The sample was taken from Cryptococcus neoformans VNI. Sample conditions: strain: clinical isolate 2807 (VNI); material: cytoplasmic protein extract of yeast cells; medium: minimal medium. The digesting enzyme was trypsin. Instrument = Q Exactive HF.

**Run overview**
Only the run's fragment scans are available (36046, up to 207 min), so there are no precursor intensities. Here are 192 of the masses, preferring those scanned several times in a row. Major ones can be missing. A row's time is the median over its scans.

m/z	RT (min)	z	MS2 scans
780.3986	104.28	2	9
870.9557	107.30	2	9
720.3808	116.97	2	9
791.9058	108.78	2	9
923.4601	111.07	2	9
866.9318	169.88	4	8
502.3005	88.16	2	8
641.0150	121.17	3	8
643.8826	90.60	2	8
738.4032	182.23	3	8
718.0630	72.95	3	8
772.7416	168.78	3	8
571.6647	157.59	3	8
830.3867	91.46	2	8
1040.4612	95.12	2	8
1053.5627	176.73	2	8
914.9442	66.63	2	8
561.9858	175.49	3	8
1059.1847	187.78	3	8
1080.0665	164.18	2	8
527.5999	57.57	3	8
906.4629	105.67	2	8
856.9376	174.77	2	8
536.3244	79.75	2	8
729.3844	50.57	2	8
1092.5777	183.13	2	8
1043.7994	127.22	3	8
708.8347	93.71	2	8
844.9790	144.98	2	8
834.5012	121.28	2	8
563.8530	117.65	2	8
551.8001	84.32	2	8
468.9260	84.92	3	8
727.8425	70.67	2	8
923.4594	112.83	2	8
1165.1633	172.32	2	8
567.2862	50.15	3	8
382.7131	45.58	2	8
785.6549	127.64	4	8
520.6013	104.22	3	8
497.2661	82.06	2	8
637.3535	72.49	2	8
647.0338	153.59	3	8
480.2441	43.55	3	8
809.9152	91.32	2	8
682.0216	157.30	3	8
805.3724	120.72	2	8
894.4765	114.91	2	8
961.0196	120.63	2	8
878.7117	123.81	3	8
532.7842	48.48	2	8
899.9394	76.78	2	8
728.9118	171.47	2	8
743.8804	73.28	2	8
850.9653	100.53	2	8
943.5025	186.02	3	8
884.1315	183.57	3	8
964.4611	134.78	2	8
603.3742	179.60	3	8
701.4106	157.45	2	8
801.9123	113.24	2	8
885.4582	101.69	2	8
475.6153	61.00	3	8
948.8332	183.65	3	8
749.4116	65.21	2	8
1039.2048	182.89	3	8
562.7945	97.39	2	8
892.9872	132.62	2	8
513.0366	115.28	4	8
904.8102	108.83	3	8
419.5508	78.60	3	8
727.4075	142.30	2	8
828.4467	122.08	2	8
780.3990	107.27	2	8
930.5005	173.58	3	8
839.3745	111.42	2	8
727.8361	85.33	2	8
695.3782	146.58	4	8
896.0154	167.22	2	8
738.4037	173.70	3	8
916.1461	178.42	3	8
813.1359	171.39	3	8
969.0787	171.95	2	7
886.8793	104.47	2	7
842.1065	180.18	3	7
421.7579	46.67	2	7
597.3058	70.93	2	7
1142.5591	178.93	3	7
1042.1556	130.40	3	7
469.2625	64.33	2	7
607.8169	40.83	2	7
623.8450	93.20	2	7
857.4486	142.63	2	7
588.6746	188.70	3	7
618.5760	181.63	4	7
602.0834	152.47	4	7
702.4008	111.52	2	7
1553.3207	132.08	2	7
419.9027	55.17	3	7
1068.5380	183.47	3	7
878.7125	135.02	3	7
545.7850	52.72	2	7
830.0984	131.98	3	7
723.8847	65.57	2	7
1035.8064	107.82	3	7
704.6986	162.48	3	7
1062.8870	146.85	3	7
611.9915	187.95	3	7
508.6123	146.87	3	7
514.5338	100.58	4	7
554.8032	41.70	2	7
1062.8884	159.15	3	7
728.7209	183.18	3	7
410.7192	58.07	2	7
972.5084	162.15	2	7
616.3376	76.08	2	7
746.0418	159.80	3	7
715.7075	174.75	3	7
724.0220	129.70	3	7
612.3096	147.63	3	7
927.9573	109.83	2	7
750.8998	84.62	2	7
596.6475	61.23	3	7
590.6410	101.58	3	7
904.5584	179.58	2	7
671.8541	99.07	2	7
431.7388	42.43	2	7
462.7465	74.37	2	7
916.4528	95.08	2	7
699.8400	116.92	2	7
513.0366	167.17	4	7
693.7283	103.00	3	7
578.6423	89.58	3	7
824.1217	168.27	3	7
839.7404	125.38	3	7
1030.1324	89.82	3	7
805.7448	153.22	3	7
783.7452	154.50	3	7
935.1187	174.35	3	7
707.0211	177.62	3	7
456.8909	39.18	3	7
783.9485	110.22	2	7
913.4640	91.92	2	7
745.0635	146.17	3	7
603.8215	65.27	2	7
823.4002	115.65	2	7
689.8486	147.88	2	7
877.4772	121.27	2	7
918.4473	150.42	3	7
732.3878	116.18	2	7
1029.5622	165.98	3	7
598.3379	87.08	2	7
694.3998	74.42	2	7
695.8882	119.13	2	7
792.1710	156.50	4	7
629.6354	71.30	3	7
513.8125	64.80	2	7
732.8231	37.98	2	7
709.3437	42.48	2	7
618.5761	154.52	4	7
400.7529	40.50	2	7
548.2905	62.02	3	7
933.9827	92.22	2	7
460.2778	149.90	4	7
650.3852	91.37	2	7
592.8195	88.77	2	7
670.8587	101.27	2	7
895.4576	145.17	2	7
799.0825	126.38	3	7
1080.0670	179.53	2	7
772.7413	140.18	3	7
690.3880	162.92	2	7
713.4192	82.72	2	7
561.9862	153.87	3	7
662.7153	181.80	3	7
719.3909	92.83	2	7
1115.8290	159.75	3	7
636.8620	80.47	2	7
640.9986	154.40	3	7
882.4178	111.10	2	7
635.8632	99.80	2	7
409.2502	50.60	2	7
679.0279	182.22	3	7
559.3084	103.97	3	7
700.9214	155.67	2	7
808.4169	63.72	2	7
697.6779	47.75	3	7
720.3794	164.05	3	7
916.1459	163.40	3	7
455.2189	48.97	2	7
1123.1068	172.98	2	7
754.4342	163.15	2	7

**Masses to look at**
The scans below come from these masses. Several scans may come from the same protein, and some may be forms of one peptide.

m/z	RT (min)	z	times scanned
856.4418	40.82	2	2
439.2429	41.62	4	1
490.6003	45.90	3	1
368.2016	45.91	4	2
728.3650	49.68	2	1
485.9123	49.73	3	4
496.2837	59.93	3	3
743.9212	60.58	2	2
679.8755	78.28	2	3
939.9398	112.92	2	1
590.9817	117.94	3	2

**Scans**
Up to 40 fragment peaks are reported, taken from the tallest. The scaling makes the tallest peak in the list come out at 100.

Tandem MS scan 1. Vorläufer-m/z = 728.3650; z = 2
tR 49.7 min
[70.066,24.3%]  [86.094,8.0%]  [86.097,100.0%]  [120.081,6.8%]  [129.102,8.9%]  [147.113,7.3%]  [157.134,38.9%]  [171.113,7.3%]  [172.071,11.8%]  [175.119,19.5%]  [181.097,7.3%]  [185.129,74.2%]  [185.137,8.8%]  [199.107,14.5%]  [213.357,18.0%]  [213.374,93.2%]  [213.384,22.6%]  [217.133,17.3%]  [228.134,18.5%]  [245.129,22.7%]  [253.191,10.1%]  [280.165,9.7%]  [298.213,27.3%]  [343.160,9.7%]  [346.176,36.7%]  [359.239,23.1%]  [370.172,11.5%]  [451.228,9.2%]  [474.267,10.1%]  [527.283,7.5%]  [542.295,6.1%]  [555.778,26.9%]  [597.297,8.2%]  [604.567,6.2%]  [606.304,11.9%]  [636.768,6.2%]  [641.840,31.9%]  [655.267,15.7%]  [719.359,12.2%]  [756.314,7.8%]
Call: FPTPVSHSEDLAR (confident)
Protein: Ribosomal protein (CNAG_02144, J9VQI1)
Assigned peaks:
immonium P	70.066
immonium L/I	86.097
immonium F	120.081
y1	175.119
a2	217.133
b2	245.129
b3	346.176
y3	359.239
y4	474.267
b5	542.295
y10++	555.778
y11-H2O++	597.297
y11++	606.304
parent-H2O++	719.359
Probably co-isolated: ALINDSSTSDYDR, 2+, precursor 728.83. Ions: b2 185.129, b3 298.213, b5 527.283, y5 655.267, y6 756.314

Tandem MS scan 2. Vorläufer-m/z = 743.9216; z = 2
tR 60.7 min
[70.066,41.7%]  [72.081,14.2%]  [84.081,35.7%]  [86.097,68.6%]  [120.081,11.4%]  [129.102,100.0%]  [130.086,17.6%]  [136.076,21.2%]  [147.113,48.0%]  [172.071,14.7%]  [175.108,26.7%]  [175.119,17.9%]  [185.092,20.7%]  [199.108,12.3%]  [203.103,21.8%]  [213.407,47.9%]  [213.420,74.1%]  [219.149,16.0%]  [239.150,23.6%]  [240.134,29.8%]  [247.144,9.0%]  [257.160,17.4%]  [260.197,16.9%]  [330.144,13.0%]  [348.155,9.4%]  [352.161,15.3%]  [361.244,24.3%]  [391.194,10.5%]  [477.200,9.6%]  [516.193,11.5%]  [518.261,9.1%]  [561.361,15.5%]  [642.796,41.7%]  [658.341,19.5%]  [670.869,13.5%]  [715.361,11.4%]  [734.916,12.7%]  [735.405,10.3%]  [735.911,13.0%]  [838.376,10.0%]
Call: KQWQNIQSLTIK (fairly confident)
Protein: Ribosomal protein (CNAG_02144, J9VQI1)
Assigned peaks:
immonium K-NH3	84.081
immonium L/I	86.097
y1-H2O	129.102
y1-NH3	130.086
y1	147.113
b2-H2O	239.150
b2-NH3	240.134
b2	257.160
y2	260.197
y3	361.244
y5	561.361
b11++	670.869
parent-H2O++	734.916
parent-NH3++	735.405
parent-NH3++ M+1	735.911

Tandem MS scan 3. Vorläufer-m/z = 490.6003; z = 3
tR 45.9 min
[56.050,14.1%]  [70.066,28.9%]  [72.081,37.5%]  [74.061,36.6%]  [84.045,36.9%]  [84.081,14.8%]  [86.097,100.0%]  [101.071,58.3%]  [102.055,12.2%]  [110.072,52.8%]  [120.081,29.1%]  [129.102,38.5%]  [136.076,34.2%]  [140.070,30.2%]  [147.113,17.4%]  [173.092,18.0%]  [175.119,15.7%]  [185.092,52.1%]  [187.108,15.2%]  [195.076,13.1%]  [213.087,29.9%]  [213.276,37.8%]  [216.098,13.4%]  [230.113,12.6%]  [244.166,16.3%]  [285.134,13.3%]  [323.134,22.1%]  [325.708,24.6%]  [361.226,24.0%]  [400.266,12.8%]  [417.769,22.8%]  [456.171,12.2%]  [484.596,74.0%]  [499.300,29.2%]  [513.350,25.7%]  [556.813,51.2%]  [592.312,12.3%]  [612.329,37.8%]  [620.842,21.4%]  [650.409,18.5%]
Call: QTQDYLAHLRPK (confident)
Protein: Template-activating factor I (CNAG_01598, J9VTM3)
Assigned peaks:
immonium P	70.066
y1++	74.061
immonium Q-NH3	84.045
immonium K-NH3	84.081
immonium L/I	86.097
a1	101.071
immonium H	110.072
y1-H2O	129.102
immonium Y	136.076
y1	147.113
b2-NH3	213.087
b2	230.113
y2	244.166
y5++	325.708
y6++	361.226
y3	400.266
y7++	417.769
b4-NH3	456.171
parent-H2O+++	484.596
y8++	499.300
y4	513.350
y9++	556.813
y10-NH3++	612.329
y10++	620.842
y5	650.409

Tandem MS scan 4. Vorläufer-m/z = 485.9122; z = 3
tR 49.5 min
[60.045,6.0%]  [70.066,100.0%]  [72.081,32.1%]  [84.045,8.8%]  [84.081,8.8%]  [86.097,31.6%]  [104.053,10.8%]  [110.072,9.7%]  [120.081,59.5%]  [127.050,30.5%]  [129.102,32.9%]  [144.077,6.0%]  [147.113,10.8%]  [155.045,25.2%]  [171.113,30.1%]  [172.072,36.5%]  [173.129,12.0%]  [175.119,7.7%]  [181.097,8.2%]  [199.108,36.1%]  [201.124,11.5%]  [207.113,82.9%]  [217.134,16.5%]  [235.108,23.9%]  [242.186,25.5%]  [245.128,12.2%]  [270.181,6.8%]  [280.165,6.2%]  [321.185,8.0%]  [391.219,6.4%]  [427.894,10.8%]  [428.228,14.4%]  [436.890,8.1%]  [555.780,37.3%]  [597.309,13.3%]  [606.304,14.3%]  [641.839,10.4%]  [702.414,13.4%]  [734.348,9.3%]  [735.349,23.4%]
The same neutral mass as scan 1, at another charge and at about the same time. The peaks in common include that scan's b2, y1, y10++ and y11++.
Call: FPTPVSHSEDLAR (fairly confident)
Protein: Ribosomal protein (CNAG_02144, J9VQI1)
Assigned peaks:
immonium S	60.045
immonium P	70.066
immonium V	72.081
immonium E-H2O	84.045
immonium L/I	86.097
immonium H	110.072
immonium F	120.081
y1	175.119
a2	217.134
b2	245.128
y12+++	436.890
y10++	555.780
y11-H2O++	597.309
y11++	606.304

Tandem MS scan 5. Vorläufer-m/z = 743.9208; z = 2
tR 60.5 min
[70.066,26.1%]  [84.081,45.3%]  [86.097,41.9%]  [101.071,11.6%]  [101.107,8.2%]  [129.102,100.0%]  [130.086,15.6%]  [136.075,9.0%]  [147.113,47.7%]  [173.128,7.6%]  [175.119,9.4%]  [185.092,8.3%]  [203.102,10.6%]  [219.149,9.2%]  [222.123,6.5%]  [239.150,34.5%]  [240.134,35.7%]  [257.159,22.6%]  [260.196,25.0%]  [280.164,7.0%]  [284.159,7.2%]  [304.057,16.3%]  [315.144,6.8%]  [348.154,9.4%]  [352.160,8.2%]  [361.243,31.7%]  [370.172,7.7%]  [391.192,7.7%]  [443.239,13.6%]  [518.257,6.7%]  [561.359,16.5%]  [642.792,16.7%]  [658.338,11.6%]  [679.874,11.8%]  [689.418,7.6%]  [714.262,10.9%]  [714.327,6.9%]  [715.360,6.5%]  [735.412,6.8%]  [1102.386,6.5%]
The same precursor as scan 2 and at about the same time. Shared peaks include scan 2's b2, y1, y2, y3 and y5.
Call: KQWQNIQSLTIK (confident)
Protein: Ribosomal protein (CNAG_02144, J9VQI1)
Assigned peaks:
immonium K-NH3	84.081
immonium L/I	86.097
immonium Q	101.071
a1	101.107
y1-H2O	129.102
y1-NH3	130.086
y1	147.113
b2-H2O	239.150
b2-NH3	240.134
b2	257.159
y2	260.196
internal QW	315.144
y3	361.243
b3	443.239
y5	561.359
y11++	679.874
y6	689.418
parent-NH3++	735.412

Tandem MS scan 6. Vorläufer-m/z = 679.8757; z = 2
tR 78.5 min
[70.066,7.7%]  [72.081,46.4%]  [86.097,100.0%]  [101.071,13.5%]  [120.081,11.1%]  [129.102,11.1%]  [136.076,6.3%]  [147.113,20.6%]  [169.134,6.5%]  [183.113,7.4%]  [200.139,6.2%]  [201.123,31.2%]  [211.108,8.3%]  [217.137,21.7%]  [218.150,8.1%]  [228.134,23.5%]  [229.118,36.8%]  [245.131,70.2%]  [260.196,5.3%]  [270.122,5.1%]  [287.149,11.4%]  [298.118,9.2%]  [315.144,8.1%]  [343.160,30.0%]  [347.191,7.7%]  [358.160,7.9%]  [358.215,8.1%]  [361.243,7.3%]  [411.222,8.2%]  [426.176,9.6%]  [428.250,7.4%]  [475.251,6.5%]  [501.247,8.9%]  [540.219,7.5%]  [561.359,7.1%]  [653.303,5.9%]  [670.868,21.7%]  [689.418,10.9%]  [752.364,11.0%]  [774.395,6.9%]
Compared with scan 5, this peptide measures about 128.09 Da lighter. Recurring here: that scan's y1, y2, y3, y5 and y6. Shifted by that mass: that scan's b3 to 315.144 (b2 here).
Call: QWQNIQSLTIK (confident)
Protein: Ribosomal protein (CNAG_02144, J9VQI1)
Assigned peaks:
immonium L/I	86.097
a1	101.071
y1-H2O	129.102
y1	147.113
y2	260.196
a2	287.149
b2-NH3	298.118
b2	315.144
y3	361.243
b3-NH3	426.176
b4-NH3	540.219
y5	561.359
b5-NH3	653.303
parent-H2O++	670.868
y6	689.418

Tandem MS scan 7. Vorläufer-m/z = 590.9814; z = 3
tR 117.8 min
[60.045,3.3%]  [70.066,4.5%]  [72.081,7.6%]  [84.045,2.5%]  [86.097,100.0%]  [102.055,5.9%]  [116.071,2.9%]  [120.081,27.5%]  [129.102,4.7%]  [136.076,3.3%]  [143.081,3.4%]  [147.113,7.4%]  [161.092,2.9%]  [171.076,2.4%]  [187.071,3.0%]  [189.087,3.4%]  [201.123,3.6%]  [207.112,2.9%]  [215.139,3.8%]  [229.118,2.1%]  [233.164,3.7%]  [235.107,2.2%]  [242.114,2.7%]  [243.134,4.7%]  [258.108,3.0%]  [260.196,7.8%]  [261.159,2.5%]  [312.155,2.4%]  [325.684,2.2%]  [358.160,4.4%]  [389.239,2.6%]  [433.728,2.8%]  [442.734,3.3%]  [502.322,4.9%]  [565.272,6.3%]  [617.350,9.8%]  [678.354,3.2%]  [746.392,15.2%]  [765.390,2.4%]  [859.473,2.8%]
Call: LDQHALSFLEDIELK (confident)
Protein: Template-activating factor I (CNAG_01598, J9VTM3)
Assigned peaks:
immonium S	60.045
immonium E-H2O	84.045
immonium L/I	86.097
immonium E	102.055
immonium F	120.081
y1-H2O	129.102
y1	147.113
a2	201.123
internal SF-CO	207.112
internal LE-CO	215.139
b2	229.118
internal FL-CO	233.164
internal SF	235.107
internal LE	243.134
y2	260.196
internal FL	261.159
internal LED	358.160
y3	389.239
y4	502.322
b5	565.272
y5	617.350
b6	678.354
y6	746.392
b7	765.390
y7	859.473

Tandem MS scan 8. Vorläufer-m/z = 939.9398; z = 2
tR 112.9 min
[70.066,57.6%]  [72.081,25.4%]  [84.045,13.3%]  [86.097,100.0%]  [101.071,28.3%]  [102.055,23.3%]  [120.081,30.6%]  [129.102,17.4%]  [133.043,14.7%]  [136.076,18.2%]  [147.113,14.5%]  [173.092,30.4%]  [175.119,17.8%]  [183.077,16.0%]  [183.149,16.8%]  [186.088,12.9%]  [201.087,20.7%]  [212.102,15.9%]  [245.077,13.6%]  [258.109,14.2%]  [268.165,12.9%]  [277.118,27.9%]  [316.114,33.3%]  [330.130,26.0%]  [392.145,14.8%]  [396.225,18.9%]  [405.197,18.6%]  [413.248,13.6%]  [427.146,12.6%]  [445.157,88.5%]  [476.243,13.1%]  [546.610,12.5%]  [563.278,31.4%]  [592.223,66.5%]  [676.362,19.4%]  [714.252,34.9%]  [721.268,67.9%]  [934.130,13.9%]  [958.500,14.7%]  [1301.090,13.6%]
Call: [+42.0106]-SAEDFELSPGQISDSVR (confident)
Protein: Template-activating factor I (CNAG_01598, J9VTM3)
Assigned peaks:
immonium P	70.066
immonium V	72.081
immonium E-H2O	84.045
immonium L/I	86.097
immonium Q	101.071
a1	102.055
immonium F	120.081
a2	173.092
y1	175.119
b2-H2O	183.077
internal GQ	186.088
b2	201.087
internal ED	245.077
internal FE	277.118
internal AED	316.114
b3	330.130
internal EDF	392.145
internal PGQI	396.225
b4-H2O	427.146
b4	445.157
y4	476.243
y5	563.278
b5	592.223
y6	676.362
b6	721.268
y9	958.500

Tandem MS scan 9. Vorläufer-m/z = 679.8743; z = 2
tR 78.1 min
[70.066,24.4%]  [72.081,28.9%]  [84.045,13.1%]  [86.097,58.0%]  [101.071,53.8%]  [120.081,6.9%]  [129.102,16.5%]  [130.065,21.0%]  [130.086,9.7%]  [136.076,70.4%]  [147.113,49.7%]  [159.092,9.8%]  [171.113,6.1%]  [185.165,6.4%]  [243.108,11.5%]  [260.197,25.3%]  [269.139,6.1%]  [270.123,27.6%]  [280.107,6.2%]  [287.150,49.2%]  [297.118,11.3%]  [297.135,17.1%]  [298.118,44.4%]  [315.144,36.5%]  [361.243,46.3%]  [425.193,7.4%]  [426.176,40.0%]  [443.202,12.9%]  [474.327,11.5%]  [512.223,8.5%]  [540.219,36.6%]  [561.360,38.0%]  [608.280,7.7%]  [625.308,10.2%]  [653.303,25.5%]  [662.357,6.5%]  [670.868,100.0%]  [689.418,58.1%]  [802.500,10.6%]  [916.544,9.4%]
Same precursor as scan 6 and at about the same time. Recurring here: scan 6's b2, y1, y2, y3, y5 and y6.
Call: QWQNIQSLTIK (confident)
Protein: Ribosomal protein (CNAG_02144, J9VQI1)
Assigned peaks:
immonium Q-NH3	84.045
immonium L/I	86.097
a1	101.071
y1-H2O	129.102
y1-NH3	130.086
y1	147.113
immonium W	159.092
internal QN	243.108
y2	260.197
a2	287.150
b2-H2O	297.135
b2-NH3	298.118
b2	315.144
y3	361.243
b3-H2O	425.193
b3-NH3	426.176
b3	443.202
y4	474.327
b4-NH3	540.219
y5	561.360
b5-NH3	653.303
parent-H2O++	670.868
y6	689.418
y7	802.500
y8	916.544

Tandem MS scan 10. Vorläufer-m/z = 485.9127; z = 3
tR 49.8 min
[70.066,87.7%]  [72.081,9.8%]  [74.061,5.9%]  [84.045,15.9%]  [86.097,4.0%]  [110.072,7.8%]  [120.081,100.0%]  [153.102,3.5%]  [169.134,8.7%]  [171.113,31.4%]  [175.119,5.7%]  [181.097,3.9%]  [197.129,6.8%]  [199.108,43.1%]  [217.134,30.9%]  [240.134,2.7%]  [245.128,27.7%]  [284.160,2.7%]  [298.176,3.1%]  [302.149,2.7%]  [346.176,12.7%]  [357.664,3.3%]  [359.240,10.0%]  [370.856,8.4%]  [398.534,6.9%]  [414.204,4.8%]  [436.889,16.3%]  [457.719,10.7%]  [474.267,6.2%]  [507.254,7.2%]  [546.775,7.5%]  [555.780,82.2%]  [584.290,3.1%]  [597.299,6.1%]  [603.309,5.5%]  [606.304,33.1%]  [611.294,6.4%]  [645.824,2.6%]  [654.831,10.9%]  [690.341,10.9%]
Same neutral mass as scan 1, in a different charge state and at about the same time. Shared peaks include that scan's b2, b3, y1, y3, y4, y10++ and y11++.
Call: FPTPVSHSEDLAR (confident)
Protein: Ribosomal protein (CNAG_02144, J9VQI1)
Assigned peaks:
immonium P	70.066
immonium V	72.081
immonium T	74.061
immonium E-H2O	84.045
immonium L/I	86.097
immonium H	110.072
immonium F	120.081
internal PV-CO	169.134
internal PT-CO	171.113
y1	175.119
internal PT-H2O	181.097
internal PV	197.129
internal PT	199.108
a2	217.134
b2	245.128
internal PVS	284.160
internal TPV	298.176
b3	346.176
y3	359.240
y10+++	370.856
y7++	414.204
y12+++	436.889
y8++	457.719
y4	474.267
y9++	507.254
y10-H2O++	546.775
y10++	555.780
y11-H2O++	597.299
y5	603.309
y11++	606.304
y12-H2O++	645.824
y12++	654.831
y6	690.341

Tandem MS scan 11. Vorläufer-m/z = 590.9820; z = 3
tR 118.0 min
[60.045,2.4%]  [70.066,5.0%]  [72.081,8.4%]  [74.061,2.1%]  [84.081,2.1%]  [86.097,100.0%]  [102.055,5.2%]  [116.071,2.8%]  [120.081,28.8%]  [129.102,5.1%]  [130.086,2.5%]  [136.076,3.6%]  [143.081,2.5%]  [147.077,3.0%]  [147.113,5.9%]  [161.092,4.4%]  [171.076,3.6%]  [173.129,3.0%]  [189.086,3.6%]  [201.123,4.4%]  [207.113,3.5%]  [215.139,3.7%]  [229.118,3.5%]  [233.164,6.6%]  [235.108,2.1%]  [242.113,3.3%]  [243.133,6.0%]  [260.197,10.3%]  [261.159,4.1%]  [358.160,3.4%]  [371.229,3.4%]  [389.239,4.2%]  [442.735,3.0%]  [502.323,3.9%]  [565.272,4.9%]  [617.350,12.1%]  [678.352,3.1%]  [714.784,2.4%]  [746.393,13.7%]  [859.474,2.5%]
The same precursor as scan 7 and at about the same time. The peaks in common include that scan's b6, y1, y2, y3, y4, y5, y6 and y7.
Call: LDQHALSFLEDIELK (confident)
Protein: Template-activating factor I (CNAG_01598, J9VTM3)
Assigned peaks:
immonium S	60.045
y1++	74.061
immonium K-NH3	84.081
immonium L/I	86.097
immonium E	102.055
immonium F	120.081
y1-H2O	129.102
y1-NH3	130.086
y1	147.113
a2	201.123
internal SF-CO	207.113
internal LE-CO	215.139
b2	229.118
internal FL-CO	233.164
internal SF	235.108
internal LE	243.133
y2	260.197
internal FL	261.159
internal LED	358.160
y3-H2O	371.229
y3	389.239
y4	502.323
b5	565.272
y5	617.350
b6	678.352
y6	746.393
y7	859.474

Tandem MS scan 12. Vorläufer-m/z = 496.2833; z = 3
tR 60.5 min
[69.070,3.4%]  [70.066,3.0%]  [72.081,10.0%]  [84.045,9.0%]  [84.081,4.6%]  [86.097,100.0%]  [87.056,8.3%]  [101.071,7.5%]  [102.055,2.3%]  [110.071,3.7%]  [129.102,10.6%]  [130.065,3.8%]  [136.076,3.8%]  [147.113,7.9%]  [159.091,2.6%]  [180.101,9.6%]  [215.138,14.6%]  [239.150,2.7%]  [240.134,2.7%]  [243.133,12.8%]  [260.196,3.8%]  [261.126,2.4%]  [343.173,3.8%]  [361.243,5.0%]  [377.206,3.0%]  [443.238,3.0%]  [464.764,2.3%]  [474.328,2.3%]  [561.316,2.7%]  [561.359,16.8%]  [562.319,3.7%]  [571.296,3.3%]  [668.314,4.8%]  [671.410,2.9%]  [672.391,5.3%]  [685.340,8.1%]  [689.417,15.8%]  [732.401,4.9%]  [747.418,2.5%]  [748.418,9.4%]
The same neutral mass as scan 2, in a different charge state and at about the same time. The peaks in common include that scan's y1, y2, y3 and y5.
Call: KQWQNIQSLTIK (confident)
Protein: Ribosomal protein (CNAG_02144, J9VQI1)
Assigned peaks:
immonium Q-NH3	84.045
immonium K-NH3	84.081
immonium L/I	86.097
immonium N	87.056
immonium Q	101.071
y1-H2O	129.102
y1	147.113
immonium W	159.091
internal LT	215.138
b2-H2O	239.150
b2-NH3	240.134
y2	260.196
b5++	343.173
y3	361.243
b3	443.238
y4	474.328
y5	561.359
b4	571.296
b5-NH3	668.314
y6-H2O	671.410
y6-NH3	672.391
b5	685.340
y6	689.417

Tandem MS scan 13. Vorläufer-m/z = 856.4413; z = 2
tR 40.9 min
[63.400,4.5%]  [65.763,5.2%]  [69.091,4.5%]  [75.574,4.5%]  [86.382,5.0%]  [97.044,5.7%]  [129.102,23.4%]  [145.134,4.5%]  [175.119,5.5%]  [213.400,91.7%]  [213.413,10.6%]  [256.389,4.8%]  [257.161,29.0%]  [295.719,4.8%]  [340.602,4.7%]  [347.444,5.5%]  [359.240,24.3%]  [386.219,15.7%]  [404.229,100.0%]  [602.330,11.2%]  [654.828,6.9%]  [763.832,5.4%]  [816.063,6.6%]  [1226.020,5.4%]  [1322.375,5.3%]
Relative to scan 10, this peptide measures about 256.15 Da heavier. Recurring here: that scan's y1, y3 and y12++. Shifted by that mass: that scan's b3 to 602.330 (b6 here).
Call: AGKFPTPVSHSEDLAR (fairly confident)
Protein: Ribosomal protein (CNAG_02144, J9VQI1)
Assigned peaks:
y1	175.119
b3	257.161
y3	359.240
b4-H2O	386.219
b4	404.229
b6	602.330
y12++	654.828

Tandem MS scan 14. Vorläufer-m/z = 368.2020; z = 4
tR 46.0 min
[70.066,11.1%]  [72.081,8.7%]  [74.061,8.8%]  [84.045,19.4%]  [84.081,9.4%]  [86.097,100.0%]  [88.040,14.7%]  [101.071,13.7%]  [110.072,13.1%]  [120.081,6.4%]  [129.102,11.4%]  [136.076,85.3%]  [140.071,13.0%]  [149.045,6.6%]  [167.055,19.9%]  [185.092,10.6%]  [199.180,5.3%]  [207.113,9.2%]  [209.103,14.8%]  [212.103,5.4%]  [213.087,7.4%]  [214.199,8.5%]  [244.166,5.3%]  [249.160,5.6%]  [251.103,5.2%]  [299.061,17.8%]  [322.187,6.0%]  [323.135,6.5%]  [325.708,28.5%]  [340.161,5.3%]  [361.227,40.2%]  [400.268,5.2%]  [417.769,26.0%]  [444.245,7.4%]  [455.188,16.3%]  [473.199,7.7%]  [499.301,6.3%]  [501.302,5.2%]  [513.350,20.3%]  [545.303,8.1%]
Same neutral mass as scan 3, in a different charge state and at about the same time. Recurring here: scan 3's y1++, y2, y3, y4, y5++, y6++, y7++ and y8++.
Call: QTQDYLAHLRPK (confident)
Protein: Template-activating factor I (CNAG_01598, J9VTM3)
Assigned peaks:
immonium P	70.066
y1++	74.061
immonium Q-NH3	84.045
immonium K-NH3	84.081
immonium L/I	86.097
immonium D	88.040
a1	101.071
immonium H	110.072
y1-H2O	129.102
immonium Y	136.076
internal AH	209.103
b2-H2O	212.103
b2-NH3	213.087
y2	244.166
internal LAH	322.187
y5++	325.708
b3-H2O	340.161
y6++	361.227
y3	400.268
y7++	417.769
b4-H2O	455.188
b4	473.199
y8++	499.301
y4	513.350

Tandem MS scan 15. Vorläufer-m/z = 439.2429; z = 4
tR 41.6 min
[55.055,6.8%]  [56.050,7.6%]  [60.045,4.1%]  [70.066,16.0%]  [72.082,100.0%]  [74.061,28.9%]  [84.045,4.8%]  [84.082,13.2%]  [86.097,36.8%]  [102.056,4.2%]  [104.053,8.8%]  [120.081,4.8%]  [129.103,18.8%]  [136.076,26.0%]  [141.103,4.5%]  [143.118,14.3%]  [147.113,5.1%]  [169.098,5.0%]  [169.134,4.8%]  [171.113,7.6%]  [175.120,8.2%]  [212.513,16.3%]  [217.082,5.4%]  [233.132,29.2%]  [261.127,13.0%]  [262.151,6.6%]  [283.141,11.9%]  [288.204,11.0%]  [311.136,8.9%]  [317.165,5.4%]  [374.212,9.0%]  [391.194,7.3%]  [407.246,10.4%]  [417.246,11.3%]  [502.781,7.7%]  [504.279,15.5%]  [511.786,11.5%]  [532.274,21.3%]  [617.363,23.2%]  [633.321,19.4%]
Call: KGIKPAPADGSVTDELR (fairly confident)
Protein: Template-activating factor I (CNAG_01598, J9VTM3)
Assigned peaks:
immonium S	60.045
immonium P	70.066
immonium V	72.082
immonium T	74.061
immonium E-H2O	84.045
immonium K-NH3	84.082
immonium L/I	86.097
immonium E	102.056
b3-H2O++	141.103
internal GI-CO	143.118
b2-NH3	169.098
internal GI	171.113
y1	175.120
internal TD	217.082
y2	288.204
y5++	317.165
y3	417.246
b11-H2O++	502.781
b11++	511.786
y4	532.274
y5	633.321
Probably co-isolated: M[+15.9949]ILIESR, 2+, precursor 439.24. Ions: b2 261.127, y2 262.151, b3 374.212, y3 391.194, y4 504.279, y5 617.363

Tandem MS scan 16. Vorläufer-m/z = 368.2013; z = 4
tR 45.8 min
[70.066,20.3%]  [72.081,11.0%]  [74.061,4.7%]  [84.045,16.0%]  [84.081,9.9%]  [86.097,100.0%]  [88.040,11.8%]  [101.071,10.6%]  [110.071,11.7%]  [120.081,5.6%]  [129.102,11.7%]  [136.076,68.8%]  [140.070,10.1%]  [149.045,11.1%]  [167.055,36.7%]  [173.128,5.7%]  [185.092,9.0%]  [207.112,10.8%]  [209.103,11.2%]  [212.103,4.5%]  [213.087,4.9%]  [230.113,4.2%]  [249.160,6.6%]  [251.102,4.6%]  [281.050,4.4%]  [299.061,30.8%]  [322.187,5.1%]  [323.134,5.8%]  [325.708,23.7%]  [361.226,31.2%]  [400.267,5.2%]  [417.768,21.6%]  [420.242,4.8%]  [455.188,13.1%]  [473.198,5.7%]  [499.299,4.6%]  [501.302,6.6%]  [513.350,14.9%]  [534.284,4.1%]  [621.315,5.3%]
Same precursor as scan 14 and at about the same time. The peaks in common include that scan's b4, y1++, y3, y4, y5++, y6++, y7++ and y8++.
Call: QTQDYLAHLRPK (confident)
Protein: Template-activating factor I (CNAG_01598, J9VTM3)
Assigned peaks:
immonium P	70.066
y1++	74.061
immonium Q-NH3	84.045
immonium K-NH3	84.081
immonium L/I	86.097
immonium D	88.040
a1	101.071
immonium H	110.071
y1-H2O	129.102
immonium Y	136.076
internal AH	209.103
b2-H2O	212.103
b2-NH3	213.087
b2	230.113
internal LAH	322.187
y5++	325.708
y6++	361.226
y3	400.267
y7++	417.768
b4-H2O	455.188
b4	473.198
y8++	499.299
y4	513.350

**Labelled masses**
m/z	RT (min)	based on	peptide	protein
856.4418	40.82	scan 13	AGKFPTPVSHSEDLAR	Ribosomal protein (J9VQI1)
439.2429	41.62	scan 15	KGIKPAPADGSVTDELR	Template-activating factor I (J9VTM3)
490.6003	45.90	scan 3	QTQDYLAHLRPK	Template-activating factor I (J9VTM3)
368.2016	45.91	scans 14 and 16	QTQDYLAHLRPK	Template-activating factor I (J9VTM3)
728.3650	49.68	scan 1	FPTPVSHSEDLAR	Ribosomal protein (J9VQI1)
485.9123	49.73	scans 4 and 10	FPTPVSHSEDLAR	Ribosomal protein (J9VQI1)
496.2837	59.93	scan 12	KQWQNIQSLTIK	Ribosomal protein (J9VQI1)
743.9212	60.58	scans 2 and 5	KQWQNIQSLTIK	Ribosomal protein (J9VQI1)
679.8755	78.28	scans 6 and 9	QWQNIQSLTIK	Ribosomal protein (J9VQI1)
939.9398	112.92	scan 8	[+42.0106]-SAEDFELSPGQISDSVR	Template-activating factor I (J9VTM3)
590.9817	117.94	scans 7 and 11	LDQHALSFLEDIELK	Template-activating factor I (J9VTM3)

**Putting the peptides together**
- Scans 1, 2, 4, 5, 6, 9, 10, 12 and 13: 4 peptides of Ribosomal protein (CNAG_02144, J9VQI1). These scans cover residues 140-155 and 205-216 of its 226 residues.
- Scans 3, 7, 8, 11, 14, 15 and 16: 4 peptides of Template-activating factor I (CNAG_01598, J9VTM3). These scans cover residues 2-18, 39-50, 76-90 and 124-140 of its 270 residues.